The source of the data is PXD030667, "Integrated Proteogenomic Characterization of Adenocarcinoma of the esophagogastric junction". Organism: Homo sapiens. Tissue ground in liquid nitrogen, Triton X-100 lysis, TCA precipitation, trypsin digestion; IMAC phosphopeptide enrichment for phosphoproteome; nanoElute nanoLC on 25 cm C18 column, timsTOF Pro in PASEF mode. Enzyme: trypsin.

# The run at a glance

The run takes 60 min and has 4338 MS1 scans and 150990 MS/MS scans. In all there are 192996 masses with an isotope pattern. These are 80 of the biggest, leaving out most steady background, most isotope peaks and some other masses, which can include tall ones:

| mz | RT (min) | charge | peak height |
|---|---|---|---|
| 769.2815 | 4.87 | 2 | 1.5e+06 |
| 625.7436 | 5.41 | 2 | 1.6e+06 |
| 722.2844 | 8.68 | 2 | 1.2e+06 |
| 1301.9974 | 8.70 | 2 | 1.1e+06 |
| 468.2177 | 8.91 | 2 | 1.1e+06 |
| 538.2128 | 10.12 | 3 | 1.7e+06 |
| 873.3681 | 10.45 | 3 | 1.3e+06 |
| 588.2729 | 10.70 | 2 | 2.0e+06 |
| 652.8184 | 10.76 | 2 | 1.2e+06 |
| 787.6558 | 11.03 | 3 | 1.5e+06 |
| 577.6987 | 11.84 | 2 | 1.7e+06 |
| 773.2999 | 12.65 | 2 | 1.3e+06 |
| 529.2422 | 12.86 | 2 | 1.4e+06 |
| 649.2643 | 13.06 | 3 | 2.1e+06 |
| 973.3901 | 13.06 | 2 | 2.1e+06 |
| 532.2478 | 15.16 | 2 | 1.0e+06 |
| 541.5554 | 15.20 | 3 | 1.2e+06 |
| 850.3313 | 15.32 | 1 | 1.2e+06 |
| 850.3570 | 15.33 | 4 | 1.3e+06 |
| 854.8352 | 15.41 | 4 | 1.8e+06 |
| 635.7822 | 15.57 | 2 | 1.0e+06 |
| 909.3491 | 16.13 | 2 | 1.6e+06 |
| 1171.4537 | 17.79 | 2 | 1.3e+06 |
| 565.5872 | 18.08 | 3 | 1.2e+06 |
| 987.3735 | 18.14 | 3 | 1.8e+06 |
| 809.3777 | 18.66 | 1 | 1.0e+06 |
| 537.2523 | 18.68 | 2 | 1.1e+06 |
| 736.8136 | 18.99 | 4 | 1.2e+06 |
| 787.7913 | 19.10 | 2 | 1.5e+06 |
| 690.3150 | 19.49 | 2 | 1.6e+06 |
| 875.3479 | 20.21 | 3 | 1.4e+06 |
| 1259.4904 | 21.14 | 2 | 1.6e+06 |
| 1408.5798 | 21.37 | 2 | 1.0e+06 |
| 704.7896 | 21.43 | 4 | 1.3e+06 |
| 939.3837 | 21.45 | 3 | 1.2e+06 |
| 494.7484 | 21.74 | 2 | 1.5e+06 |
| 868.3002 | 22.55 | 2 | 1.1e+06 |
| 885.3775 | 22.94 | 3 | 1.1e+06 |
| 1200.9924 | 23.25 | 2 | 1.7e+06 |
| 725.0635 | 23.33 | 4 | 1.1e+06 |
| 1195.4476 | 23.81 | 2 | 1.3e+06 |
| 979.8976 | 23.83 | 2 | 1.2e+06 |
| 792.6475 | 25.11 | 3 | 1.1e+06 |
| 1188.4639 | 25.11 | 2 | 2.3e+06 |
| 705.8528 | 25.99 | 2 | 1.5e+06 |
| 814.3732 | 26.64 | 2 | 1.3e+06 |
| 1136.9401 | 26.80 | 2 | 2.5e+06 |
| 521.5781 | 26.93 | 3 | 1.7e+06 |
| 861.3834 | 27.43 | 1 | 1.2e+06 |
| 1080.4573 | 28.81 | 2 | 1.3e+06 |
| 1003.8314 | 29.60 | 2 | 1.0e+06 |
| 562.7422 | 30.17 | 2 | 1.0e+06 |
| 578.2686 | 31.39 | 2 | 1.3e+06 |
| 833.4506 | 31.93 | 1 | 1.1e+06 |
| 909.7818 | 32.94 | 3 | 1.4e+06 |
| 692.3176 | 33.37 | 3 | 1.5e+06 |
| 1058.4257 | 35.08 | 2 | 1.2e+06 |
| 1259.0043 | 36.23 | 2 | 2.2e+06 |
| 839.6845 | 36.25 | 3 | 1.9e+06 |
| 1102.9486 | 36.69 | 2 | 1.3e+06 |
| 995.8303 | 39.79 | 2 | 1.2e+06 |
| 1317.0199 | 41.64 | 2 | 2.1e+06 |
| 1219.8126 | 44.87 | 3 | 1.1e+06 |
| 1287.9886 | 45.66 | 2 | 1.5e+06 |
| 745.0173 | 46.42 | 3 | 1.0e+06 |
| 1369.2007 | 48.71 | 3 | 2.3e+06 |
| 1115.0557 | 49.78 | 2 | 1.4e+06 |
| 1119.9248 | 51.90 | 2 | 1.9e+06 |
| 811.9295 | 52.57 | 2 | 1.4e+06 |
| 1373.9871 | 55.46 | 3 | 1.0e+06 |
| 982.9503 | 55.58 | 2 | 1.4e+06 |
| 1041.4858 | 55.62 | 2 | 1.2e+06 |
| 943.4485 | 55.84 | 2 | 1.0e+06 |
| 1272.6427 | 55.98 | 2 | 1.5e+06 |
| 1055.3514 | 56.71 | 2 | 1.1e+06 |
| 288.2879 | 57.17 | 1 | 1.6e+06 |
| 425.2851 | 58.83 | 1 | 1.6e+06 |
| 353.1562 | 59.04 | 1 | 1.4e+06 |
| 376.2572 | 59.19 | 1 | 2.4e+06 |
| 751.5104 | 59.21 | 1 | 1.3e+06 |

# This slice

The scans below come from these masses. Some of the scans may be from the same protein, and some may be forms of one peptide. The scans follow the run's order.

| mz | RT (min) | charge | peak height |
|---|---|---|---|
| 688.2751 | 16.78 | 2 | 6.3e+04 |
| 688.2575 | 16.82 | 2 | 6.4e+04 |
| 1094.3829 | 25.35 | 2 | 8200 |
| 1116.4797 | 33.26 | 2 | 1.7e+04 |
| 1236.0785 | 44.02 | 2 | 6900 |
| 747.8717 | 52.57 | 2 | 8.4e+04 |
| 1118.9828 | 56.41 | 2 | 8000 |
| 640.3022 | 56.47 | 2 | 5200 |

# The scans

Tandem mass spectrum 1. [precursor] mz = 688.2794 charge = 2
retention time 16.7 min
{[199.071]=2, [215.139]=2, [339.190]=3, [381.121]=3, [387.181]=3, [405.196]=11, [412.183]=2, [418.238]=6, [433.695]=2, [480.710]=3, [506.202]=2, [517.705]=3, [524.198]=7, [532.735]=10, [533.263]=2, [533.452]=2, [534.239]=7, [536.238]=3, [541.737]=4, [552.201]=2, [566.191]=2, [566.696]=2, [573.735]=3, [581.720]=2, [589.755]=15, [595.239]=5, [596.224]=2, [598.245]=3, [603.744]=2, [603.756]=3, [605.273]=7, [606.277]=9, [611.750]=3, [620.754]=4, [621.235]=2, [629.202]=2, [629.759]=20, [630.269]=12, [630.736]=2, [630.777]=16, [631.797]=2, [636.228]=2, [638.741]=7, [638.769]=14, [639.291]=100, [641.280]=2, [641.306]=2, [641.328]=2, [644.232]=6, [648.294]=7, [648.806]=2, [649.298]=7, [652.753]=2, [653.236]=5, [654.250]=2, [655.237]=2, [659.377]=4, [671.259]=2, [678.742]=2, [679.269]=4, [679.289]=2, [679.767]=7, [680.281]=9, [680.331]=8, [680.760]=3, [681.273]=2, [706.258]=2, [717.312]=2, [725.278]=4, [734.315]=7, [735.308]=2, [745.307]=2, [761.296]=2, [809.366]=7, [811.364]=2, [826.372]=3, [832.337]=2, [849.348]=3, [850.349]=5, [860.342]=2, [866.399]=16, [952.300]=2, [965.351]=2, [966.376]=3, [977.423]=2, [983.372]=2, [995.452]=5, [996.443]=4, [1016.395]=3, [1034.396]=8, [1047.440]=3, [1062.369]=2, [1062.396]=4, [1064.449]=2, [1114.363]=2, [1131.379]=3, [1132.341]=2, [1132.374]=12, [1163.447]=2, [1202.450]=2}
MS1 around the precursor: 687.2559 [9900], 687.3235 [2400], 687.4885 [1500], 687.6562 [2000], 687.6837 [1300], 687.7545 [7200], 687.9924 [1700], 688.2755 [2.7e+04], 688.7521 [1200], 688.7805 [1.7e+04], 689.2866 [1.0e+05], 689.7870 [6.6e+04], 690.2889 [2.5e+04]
Peptide: VNS(+79.97)EGEFDKDR (99%)
Protein: Ubiquitin carboxyl-terminal hydrolase 33 (USP33, Q8TEY7)
Marked peaks: parent-H3PO4^2+ = 639.291, y7 = 866.399, y10-H3PO4^2+ = 589.755, y6^2+ = 405.196, y9-H3PO4^2+ = 532.735, y5 = 680.331, parent-NH3^2+ = 679.767, y10^2+ = 638.741, y6 = 809.366, y3 = 418.238, y8 = 995.452, parent-H2O^2+ = 679.269, b3 = 381.121, b6-H3PO4 = 598.245, b4-H3PO4 = 412.183, b7-H3PO4 = 745.307, b8-H3PO4 = 860.342, y9^2+ = 581.720, y4 = 533.263, y9-H3PO4 = 1064.449, y8-H2O = 977.423, y7^2+ = 433.695

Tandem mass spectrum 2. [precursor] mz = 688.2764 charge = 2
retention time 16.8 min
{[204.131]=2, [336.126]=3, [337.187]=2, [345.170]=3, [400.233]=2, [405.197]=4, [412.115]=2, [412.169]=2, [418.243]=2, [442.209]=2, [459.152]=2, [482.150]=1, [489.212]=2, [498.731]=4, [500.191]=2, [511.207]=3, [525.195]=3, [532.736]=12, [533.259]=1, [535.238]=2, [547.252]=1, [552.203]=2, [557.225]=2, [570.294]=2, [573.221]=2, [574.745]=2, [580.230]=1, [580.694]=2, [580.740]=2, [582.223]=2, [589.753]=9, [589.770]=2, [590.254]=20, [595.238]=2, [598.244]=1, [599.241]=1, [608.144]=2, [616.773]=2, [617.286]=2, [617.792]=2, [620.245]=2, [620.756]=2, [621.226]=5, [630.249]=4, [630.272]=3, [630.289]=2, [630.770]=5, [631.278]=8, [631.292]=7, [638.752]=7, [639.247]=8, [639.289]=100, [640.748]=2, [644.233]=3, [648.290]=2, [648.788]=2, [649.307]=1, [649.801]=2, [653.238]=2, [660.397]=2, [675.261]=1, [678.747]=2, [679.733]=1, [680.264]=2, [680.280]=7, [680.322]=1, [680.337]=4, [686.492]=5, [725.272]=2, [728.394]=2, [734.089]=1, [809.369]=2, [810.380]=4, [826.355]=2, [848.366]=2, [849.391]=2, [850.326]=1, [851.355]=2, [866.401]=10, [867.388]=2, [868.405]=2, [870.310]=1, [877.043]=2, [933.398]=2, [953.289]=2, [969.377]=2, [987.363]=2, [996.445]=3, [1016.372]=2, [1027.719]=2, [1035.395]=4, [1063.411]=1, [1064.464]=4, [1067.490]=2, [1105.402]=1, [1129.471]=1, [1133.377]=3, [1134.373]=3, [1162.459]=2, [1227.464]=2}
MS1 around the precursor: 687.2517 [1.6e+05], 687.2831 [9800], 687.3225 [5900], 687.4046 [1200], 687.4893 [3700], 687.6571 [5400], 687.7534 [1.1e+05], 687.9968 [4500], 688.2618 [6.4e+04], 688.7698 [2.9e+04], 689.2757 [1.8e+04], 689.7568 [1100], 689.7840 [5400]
Same precursor as scan 1 and at about the same time. Shared peaks include scan 1's y3, y4, y5, y6, y6^2+, y7 and y10^2+.
Peptide: VNS(+79.97)EGEFDKDR (99%)
Protein: Ubiquitin carboxyl-terminal hydrolase 33 (USP33, Q8TEY7)
Marked peaks: parent-H3PO4^2+ = 639.289, y9-H3PO4^2+ = 532.736, y7 = 866.401, y10-H3PO4^2+ = 589.753, y10^2+ = 638.752, y9-H3PO4 = 1064.464, y5 = 680.337, y6^2+ = 405.197, y6 = 809.369, y8-H2O^2+ = 489.212, y3 = 418.243, y7-NH3 = 849.391, y9-NH3^2+ = 573.221, y9 = 1162.459, y3-H2O = 400.233, y4 = 533.259, b6-H3PO4 = 598.244

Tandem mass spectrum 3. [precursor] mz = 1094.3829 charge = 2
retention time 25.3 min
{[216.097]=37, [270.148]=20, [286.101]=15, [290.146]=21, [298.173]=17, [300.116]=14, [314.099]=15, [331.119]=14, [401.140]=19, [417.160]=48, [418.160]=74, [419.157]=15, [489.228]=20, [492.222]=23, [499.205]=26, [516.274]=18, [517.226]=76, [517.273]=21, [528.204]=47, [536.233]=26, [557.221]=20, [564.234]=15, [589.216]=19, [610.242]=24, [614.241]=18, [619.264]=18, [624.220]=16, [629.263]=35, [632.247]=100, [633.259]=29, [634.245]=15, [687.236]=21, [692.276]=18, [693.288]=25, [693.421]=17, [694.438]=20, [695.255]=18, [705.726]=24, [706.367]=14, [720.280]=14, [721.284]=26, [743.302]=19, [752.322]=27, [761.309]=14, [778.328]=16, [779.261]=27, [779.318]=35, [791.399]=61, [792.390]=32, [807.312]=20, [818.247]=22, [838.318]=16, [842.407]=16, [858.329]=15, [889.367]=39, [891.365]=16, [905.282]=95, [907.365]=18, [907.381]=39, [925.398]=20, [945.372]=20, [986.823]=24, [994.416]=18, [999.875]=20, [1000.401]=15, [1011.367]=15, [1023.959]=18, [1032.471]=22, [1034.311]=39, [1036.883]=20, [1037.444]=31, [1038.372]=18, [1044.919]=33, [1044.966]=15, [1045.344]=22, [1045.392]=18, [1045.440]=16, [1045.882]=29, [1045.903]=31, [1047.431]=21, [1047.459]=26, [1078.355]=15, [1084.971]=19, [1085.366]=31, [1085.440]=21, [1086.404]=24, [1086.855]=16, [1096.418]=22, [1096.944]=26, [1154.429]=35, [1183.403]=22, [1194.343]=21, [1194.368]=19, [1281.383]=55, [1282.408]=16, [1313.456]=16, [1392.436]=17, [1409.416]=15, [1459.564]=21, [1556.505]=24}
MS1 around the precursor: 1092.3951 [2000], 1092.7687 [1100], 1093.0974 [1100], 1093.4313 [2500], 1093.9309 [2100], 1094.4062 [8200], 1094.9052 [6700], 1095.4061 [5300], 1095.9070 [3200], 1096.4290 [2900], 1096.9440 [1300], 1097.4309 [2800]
Peptide: SQSDVDFQSC(+57.02)ESC(+57.02)SNS(+79.97)DR (80%); else SQSDVDFQSC(+57.02)ESC(+57.02)S(+79.97)NSDR (20%)
The site of the modification is ambiguous.
Protein: Ubiquitin carboxyl-terminal hydrolase 33 (USP33, Q8TEY7)
Marked peaks for the first candidate: b6 = 632.247, y7 = 905.282, b5 = 517.226, b4 = 418.160, y10 = 1281.383, internal SDVD = 417.160, b8 = 907.381, y8 = 1034.311, b8-H2O = 889.367, b2 = 216.097, b10 = 1154.429, b7 = 779.318, parent-H2O^2+ = 1085.366, b5-H2O = 499.205, y16^2+ = 986.823, y12 = 1556.505, y6 = 818.247, y10-H3PO4 = 1183.403, y9 = 1194.343, y2 = 290.146, a5 = 489.228, y7-H3PO4 = 807.312, b6-H2O = 614.241, parent-H3PO4^2+ = 1045.392, b9 = 994.416, y11-NH3 = 1392.436, b3-NH3 = 286.101, y6-H3PO4 = 720.280, b7-H2O = 761.309

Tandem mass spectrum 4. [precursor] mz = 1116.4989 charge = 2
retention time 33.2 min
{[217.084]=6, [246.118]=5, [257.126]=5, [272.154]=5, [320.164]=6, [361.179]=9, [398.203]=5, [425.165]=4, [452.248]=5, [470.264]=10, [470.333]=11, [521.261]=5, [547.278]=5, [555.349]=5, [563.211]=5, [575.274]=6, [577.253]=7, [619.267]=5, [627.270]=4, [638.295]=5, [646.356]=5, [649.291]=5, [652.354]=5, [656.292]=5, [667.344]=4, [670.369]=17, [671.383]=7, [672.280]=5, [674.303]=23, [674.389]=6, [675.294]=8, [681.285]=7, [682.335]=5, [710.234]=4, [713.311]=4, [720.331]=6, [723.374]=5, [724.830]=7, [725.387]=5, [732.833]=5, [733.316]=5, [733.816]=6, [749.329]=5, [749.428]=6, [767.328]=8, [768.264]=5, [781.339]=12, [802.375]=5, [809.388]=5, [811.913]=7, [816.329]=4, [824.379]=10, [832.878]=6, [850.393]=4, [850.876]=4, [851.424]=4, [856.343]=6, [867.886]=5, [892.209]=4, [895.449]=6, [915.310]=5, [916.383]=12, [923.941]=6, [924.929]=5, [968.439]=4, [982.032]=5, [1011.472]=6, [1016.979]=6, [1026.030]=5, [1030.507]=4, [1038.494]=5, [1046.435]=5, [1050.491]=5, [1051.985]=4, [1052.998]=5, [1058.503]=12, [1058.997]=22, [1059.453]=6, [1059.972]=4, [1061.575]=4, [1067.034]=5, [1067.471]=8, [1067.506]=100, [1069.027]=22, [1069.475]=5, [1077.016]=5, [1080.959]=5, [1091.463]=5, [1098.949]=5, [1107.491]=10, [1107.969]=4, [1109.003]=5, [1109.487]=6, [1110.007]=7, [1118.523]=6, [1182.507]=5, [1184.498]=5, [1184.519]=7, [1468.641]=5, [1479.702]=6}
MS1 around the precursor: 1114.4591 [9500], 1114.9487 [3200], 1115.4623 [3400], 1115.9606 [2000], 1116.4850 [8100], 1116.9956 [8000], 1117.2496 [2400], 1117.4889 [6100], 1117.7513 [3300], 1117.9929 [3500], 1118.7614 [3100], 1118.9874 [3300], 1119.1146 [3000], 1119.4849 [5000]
Peptide: LSSLSLS(+79.97)PANHENQPSEGER (90%); else LSSLS(+79.97)LSPANHENQPSEGER (5%)
The site of the modification is ambiguous.
Protein: Meiosis regulator and mRNA stability factor 1 (MARF1, Q9Y4F3)
Marked peaks for the first candidate: parent-H3PO4^2+ = 1067.506, y6 = 674.303, b7-H3PO4 = 670.369, y16^2+ = 916.383, b5-H2O = 470.264, parent-H2O^2+ = 1107.491, y3 = 361.179, y14-H3PO4^2+ = 767.328, y12-H2O^2+ = 675.294, y5 = 577.253, y17-H3PO4^2+ = 923.941, y13^2+ = 732.833, y10 = 1182.507, y6-H2O = 656.292, b10 = 1050.491, y7 = 802.375, parent-NH3^2+ = 1107.969, y14^2+ = 816.329, y19^2+ = 1059.972

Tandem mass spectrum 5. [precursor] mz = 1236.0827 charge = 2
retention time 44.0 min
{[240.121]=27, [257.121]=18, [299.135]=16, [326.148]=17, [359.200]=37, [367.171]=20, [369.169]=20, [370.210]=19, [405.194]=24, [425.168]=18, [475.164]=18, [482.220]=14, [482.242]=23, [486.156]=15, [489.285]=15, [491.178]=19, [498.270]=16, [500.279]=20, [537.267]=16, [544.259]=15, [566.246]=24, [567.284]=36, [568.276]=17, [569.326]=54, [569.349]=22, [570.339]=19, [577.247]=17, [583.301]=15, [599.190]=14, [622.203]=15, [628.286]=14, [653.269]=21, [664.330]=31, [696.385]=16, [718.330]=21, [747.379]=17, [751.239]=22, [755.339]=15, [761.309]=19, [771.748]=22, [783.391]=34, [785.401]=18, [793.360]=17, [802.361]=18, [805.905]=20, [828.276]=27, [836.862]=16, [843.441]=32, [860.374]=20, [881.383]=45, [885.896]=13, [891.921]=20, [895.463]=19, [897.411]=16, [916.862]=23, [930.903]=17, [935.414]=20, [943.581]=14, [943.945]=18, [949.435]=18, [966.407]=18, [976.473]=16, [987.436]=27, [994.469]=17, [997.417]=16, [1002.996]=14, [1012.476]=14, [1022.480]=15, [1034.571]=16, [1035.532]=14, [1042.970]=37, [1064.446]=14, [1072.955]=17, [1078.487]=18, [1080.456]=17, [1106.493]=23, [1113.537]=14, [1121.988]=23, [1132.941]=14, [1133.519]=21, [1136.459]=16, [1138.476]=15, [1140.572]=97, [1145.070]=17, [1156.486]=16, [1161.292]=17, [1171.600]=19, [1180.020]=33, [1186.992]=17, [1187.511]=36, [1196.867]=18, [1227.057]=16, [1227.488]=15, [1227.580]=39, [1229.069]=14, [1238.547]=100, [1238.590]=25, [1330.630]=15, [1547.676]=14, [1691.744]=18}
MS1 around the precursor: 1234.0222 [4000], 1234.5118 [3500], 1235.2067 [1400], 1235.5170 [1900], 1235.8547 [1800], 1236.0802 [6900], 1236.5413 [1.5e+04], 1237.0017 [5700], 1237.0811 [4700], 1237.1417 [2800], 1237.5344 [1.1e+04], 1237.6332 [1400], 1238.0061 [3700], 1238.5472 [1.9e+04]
Peptide: QLQQSPTPTC(+57.02)PTPELGS(+79.97)PLPSR (98%)
Protein: Codanin-1 (CDAN1, Q8IWY9)
Marked peaks: parent-NH3^2+ = 1227.580, y3 = 359.200, y19-NH3^2+ = 1042.970, b5-H2O = 567.284, b7 = 783.391, b6-H2O = 664.330, y18^2+ = 987.436, b11 = 1238.590, y20-H2O^2+ = 1106.493, y5 = 569.349, y6-H2O = 718.330, y17-NH3^2+ = 935.414, b3 = 370.210, y17^2+ = 943.945, y14-H3PO4^2+ = 747.379, b5-NH3 = 568.276, y7 = 793.360, b4 = 498.270, y10-H3PO4 = 1034.571, parent-H2O^2+ = 1227.057, y12 = 1330.630

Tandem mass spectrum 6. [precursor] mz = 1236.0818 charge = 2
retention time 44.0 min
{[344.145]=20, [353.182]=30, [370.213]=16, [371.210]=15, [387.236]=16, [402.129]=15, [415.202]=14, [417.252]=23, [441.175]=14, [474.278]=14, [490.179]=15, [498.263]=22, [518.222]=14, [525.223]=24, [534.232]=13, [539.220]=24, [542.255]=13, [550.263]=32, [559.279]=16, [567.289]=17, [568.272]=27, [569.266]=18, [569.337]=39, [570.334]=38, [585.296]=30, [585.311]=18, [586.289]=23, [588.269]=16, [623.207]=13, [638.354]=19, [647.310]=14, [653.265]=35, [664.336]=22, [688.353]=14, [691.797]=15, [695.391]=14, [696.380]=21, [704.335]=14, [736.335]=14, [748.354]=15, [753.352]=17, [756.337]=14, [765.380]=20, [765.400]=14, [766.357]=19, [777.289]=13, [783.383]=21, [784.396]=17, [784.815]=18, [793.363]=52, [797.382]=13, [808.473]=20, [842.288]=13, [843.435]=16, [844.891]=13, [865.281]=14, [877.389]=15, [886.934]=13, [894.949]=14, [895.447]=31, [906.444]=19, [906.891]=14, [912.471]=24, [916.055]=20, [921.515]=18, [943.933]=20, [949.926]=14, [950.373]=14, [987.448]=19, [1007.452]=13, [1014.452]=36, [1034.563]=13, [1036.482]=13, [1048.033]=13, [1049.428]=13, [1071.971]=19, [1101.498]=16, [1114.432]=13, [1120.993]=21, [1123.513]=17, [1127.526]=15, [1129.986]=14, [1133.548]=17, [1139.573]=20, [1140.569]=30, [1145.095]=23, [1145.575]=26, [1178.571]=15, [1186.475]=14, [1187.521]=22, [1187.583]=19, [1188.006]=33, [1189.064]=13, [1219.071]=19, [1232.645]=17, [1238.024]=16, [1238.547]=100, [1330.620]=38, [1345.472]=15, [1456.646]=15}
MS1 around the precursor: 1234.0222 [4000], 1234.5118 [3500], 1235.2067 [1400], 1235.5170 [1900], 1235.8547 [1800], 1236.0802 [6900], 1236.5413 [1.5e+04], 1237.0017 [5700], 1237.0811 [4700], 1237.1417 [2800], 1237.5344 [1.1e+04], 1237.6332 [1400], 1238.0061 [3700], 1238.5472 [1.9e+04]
Same precursor as scan 5 and at about the same time. Recurring here: scan 5's b3, b4, b7, y5, y7, y12, y17^2+ and y18^2+.
Peptide: QLQQSPTPTC(+57.02)PTPELGS(+79.97)PLPSR (90%)
Protein: Codanin-1 (CDAN1, Q8IWY9)
Marked peaks: y7 = 793.363, y5 = 569.337, y12 = 1330.620, b5 = 585.296, b3-NH3 = 353.182, b5-NH3 = 568.272, b4 = 498.263, b6-H2O = 664.336, b7 = 783.383, y8-H3PO4 = 808.473, y17^2+ = 943.933, b7-H2O = 765.380, y6-H3PO4 = 638.354, y18^2+ = 987.448, y8 = 906.444, b7-NH3 = 766.357, y12-H3PO4 = 1232.645, b10-H2O = 1123.513, b5-H2O = 567.289, b3 = 370.213, y17-H3PO4^2+ = 894.949, y7-H3PO4 = 695.391, y6 = 736.335, y10-H3PO4 = 1034.563, y15^2+ = 844.891

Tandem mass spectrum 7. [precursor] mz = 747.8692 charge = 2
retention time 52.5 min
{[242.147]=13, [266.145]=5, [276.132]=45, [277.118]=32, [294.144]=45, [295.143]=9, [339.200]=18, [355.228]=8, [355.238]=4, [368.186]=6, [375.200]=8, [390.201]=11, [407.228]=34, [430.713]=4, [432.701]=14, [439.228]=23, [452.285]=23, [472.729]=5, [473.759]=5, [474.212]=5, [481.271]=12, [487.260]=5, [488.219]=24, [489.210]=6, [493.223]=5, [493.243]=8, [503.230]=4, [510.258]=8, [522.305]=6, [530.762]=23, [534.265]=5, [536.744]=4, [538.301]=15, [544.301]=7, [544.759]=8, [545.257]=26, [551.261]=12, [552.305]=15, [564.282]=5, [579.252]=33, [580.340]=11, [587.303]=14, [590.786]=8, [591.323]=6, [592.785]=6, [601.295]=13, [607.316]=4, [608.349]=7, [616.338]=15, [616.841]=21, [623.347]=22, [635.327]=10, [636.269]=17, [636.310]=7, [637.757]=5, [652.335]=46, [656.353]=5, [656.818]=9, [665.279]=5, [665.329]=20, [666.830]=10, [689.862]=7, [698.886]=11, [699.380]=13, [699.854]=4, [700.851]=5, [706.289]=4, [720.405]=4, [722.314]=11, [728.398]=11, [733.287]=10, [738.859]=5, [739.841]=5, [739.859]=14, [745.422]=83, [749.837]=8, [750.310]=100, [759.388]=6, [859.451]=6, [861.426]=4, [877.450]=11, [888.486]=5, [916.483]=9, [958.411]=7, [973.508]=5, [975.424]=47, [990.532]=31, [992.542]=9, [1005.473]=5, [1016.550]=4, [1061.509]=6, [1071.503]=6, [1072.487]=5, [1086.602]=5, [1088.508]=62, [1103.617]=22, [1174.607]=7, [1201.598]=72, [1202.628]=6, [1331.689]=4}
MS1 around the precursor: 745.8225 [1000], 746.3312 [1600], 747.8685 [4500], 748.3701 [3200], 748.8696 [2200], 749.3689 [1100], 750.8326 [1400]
Peptide: SKS(+79.97)PVGNPQLIQF (80%); else S(+79.97)KSPVGNPQLIQF (15%)
The site of the modification is ambiguous.
Protein: Meiosis regulator and mRNA stability factor 1 (MARF1, Q9Y4F3)
Marked peaks for the first candidate: b7 = 750.310, y6 = 745.422, b11 = 1201.598, b10 = 1088.508, b9 = 975.424, b7-H3PO4 = 652.335, y2-H2O = 276.132, y2 = 294.144, y3 = 407.228, b5 = 579.252, y2-NH3 = 277.118, b10-H3PO4 = 990.532, b9^2+ = 488.219, b9-H3PO4^2+ = 439.228, internal PQLI = 452.285, b11-H3PO4 = 1103.617, b12-H3PO4^2+ isotope = 616.841, b12^2+ = 665.329, internal PQL = 339.200, b6 = 636.269, b6-H3PO4 = 538.301, b11-H3PO4^2+ = 552.305, b12-H3PO4^2+ = 616.338, internal QL = 242.147, b11^2+ = 601.295, b5-H3PO4 = 481.271, internal PQLIQ = 580.340, y3-NH3 = 390.201, b9-H3PO4 = 877.450, parent-H3PO4^2+ = 698.886, y6-NH3 = 728.398, b7-NH3 = 733.287, b12-NH3^2+ = 656.818, y8 = 916.483, b8-H3PO4^2+ = 375.200, b10^2+ = 544.759, b9-NH3 = 958.411, b11-NH3^2+ = 592.785, parent-H2O^2+ = 738.859

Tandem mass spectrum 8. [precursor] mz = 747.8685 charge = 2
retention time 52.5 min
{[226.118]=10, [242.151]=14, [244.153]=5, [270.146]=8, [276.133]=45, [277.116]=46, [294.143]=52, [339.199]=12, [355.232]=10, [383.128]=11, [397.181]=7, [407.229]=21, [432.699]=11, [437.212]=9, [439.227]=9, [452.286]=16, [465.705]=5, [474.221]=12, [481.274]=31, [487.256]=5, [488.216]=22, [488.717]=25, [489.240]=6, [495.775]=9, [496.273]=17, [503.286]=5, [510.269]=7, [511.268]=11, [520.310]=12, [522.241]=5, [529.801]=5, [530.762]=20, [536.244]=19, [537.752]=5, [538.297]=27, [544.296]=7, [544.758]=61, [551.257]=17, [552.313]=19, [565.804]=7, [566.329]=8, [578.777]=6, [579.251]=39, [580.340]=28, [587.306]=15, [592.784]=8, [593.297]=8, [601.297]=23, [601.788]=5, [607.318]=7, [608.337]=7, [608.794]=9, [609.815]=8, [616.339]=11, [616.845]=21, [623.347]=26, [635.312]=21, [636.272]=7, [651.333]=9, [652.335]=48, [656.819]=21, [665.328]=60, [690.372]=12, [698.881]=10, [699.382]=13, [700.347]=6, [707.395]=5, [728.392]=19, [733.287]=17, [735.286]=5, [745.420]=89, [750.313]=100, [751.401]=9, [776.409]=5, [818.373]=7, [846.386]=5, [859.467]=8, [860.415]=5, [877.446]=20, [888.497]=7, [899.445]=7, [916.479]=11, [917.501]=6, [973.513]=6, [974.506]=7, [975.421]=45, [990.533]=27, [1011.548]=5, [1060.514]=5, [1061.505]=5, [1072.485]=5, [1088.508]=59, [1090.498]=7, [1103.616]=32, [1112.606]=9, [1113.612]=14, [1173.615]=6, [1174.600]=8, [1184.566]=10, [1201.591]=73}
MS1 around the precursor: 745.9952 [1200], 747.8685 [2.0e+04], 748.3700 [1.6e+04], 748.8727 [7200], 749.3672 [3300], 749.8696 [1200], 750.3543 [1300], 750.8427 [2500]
Peptide: SKS(+79.97)PVGNPQLIQF (55%); else S(+79.97)KSPVGNPQLIQF (40%)
The site of the modification is ambiguous.
Protein: Meiosis regulator and mRNA stability factor 1 (MARF1, Q9Y4F3)
Marked peaks for the first candidate: b7 = 750.313, y6 = 745.420, b11 = 1201.591, b10^2+ = 544.758, b12^2+ = 665.328, b10 = 1088.508, y2 = 294.143, b7-H3PO4 = 652.335, y2-NH3 = 277.116, y2-H2O = 276.133, b9 = 975.421, b5 = 579.251, b11-H3PO4 = 1103.616, b5-H3PO4 = 481.274, internal PQLIQ = 580.340, b6-H3PO4 = 538.297, b10-H3PO4 = 990.533, b9^2+ isotope = 488.717, b11^2+ = 601.297, b9^2+ = 488.216, y3 = 407.229, b12-NH3^2+ = 656.819, b9-H3PO4 = 877.446, b11-H3PO4^2+ = 552.313, y6-NH3 = 728.392, b10-NH3^2+ = 536.244, a5 = 551.257, b7-NH3 = 733.287, internal PQLI = 452.286, internal QL = 242.151, parent-H3PO4^2+ isotope = 699.382, internal PQL = 339.199, y4 = 520.310, b3 = 383.128, y8 = 916.479, b12-H3PO4^2+ = 616.339, parent-H3PO4^2+ = 698.881, internal QLI = 355.232, internal PQ = 226.118, b11-NH3 = 1184.566, y10 = 1112.606, b9-H3PO4^2+ = 439.227, internal PVGNPQ = 593.297, b11-NH3^2+ = 592.784, y7 = 859.467, internal GNPQ = 397.181, b6 = 636.272, y4-NH3 = 503.286, a10 = 1060.514

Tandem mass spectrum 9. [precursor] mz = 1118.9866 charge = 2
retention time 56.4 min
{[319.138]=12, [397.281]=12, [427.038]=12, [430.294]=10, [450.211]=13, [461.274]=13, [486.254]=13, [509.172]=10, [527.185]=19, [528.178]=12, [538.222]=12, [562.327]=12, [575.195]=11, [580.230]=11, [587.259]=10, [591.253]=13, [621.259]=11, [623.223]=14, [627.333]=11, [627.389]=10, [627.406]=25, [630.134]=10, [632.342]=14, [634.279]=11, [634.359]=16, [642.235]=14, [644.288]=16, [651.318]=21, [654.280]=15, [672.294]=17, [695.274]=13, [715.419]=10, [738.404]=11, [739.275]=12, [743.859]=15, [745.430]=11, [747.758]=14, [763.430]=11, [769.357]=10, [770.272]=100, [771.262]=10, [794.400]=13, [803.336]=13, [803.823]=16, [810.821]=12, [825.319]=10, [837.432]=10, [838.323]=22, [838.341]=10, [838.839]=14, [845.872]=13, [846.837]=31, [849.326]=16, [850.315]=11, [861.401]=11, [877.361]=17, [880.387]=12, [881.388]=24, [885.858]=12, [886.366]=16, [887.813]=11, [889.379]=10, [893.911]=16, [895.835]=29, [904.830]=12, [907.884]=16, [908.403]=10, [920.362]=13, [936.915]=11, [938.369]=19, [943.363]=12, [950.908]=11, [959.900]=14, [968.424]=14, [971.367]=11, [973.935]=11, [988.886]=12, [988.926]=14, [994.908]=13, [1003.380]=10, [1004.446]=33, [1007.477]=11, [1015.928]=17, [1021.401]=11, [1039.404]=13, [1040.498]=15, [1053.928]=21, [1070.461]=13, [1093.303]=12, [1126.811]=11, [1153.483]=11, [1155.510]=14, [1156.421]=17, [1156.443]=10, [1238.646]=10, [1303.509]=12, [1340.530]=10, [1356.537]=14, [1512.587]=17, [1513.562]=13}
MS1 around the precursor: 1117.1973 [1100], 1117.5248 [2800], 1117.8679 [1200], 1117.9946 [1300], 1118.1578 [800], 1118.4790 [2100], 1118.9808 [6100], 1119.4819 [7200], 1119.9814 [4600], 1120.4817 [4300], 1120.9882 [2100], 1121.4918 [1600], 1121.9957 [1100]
Peptide: KGS(+79.97)SSNEPSSDSLSS(+79.97)PTLLAL (25%); else KGSS(+79.97)SNEPSSDSLSS(+79.97)PTLLAL (15%); else KGSSS(+79.97)NEPSSDSLSS(+79.97)PTLLAL (15%); else KGS(+79.97)SSNEPSSDSLS(+79.97)SPTLLAL (5%); else none of these (40%)
The site of the modification is ambiguous.
Protein: Protein c-Fos (FOS, P01100), if the peptide is right
Marked peaks for the first candidate: b7 = 770.272, b20-H3PO4^2+ = 1004.446, b17-H2O^2+ = 895.835, y6 = 627.406, b5 = 527.185, b7-H3PO4 = 672.294, b11 = 1156.421, b15-H3PO4 = 1512.587, b8-H2O = 849.326, b6-H2O = 623.223, b13 = 1356.537, y7 = 794.400, b17^2+ = 904.830, b5-H2O = 509.172, b8-H3PO4 = 769.357

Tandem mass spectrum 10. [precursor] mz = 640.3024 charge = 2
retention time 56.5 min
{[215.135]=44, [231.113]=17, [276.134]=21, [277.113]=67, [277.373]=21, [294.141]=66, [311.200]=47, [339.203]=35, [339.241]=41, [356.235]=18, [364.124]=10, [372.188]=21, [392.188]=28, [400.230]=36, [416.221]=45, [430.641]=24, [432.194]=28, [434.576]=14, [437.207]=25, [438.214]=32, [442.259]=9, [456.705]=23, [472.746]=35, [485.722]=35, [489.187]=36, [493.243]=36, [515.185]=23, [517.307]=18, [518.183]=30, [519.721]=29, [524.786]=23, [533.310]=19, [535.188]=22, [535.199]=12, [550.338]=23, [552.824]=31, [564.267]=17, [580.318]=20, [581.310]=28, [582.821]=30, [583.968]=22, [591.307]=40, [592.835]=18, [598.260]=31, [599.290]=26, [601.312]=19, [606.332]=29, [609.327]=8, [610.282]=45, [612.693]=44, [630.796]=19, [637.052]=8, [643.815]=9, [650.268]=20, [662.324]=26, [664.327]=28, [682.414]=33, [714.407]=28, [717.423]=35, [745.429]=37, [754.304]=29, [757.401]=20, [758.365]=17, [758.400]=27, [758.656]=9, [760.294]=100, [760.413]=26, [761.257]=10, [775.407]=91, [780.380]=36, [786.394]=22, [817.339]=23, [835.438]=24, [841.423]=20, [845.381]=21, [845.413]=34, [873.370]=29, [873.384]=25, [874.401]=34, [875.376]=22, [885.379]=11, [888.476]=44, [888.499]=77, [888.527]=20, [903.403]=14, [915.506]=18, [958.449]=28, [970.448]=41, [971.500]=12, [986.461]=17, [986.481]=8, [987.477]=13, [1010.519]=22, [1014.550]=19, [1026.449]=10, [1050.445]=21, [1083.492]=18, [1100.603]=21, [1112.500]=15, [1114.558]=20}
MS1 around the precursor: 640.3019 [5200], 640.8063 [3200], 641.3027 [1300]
Peptide: S(+79.97)PVGNPQLIQF (99%)
Protein: Meiosis regulator and mRNA stability factor 1 (MARF1, Q9Y4F3)
Marked peaks: b7 = 760.294, b8-H3PO4 = 775.407, b9-H3PO4 = 888.499, y2-NH3 = 277.113, y2 = 294.141, parent-H3PO4^2+ = 591.307, y6 = 745.429, internal PQL = 339.203, b7-H3PO4 = 662.324, b8 = 873.384, b5-H3PO4 = 437.207, b5 = 535.188, a8 = 845.381, y2-H2O = 276.134, b9 = 986.461, b3 = 364.124

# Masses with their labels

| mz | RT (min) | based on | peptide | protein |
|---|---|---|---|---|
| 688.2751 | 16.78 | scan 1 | VNS(+79.97)EGEFDKDR | USP33 |
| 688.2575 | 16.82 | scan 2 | VNS(+79.97)EGEFDKDR | USP33 |
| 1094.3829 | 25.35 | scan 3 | SQSDVDFQSC(+57.02)ESC(+57.02)SNS(+79.97)DR (site uncertain) | USP33 |
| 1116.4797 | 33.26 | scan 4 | LSSLSLS(+79.97)PANHENQPSEGER (site uncertain) | MARF1 |
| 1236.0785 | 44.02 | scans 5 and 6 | QLQQSPTPTC(+57.02)PTPELGS(+79.97)PLPSR | CDAN1 |
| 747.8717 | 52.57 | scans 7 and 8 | SKS(+79.97)PVGNPQLIQF (site uncertain) | MARF1 |
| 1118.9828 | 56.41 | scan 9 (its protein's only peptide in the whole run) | KGS(+79.97)SSNEPSSDSLSS(+79.97)PTLLAL (only a guess) | FOS, if the peptide is right (rests on one peptide) |
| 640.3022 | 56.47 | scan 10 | S(+79.97)PVGNPQLIQF | MARF1 |

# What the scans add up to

- Scans 1, 2 and 3: 2 peptides of Ubiquitin carboxyl-terminal hydrolase 33 (USP33, Q8TEY7). These scans cover residues 312-329 and 375-385 of its 942 residues.
- Scans 4, 7, 8 and 10: 3 peptides of Meiosis regulator and mRNA stability factor 1 (MARF1, Q9Y4F3). These scans cover residues 1091-1103 and 1565-1584 of its 1742 residues.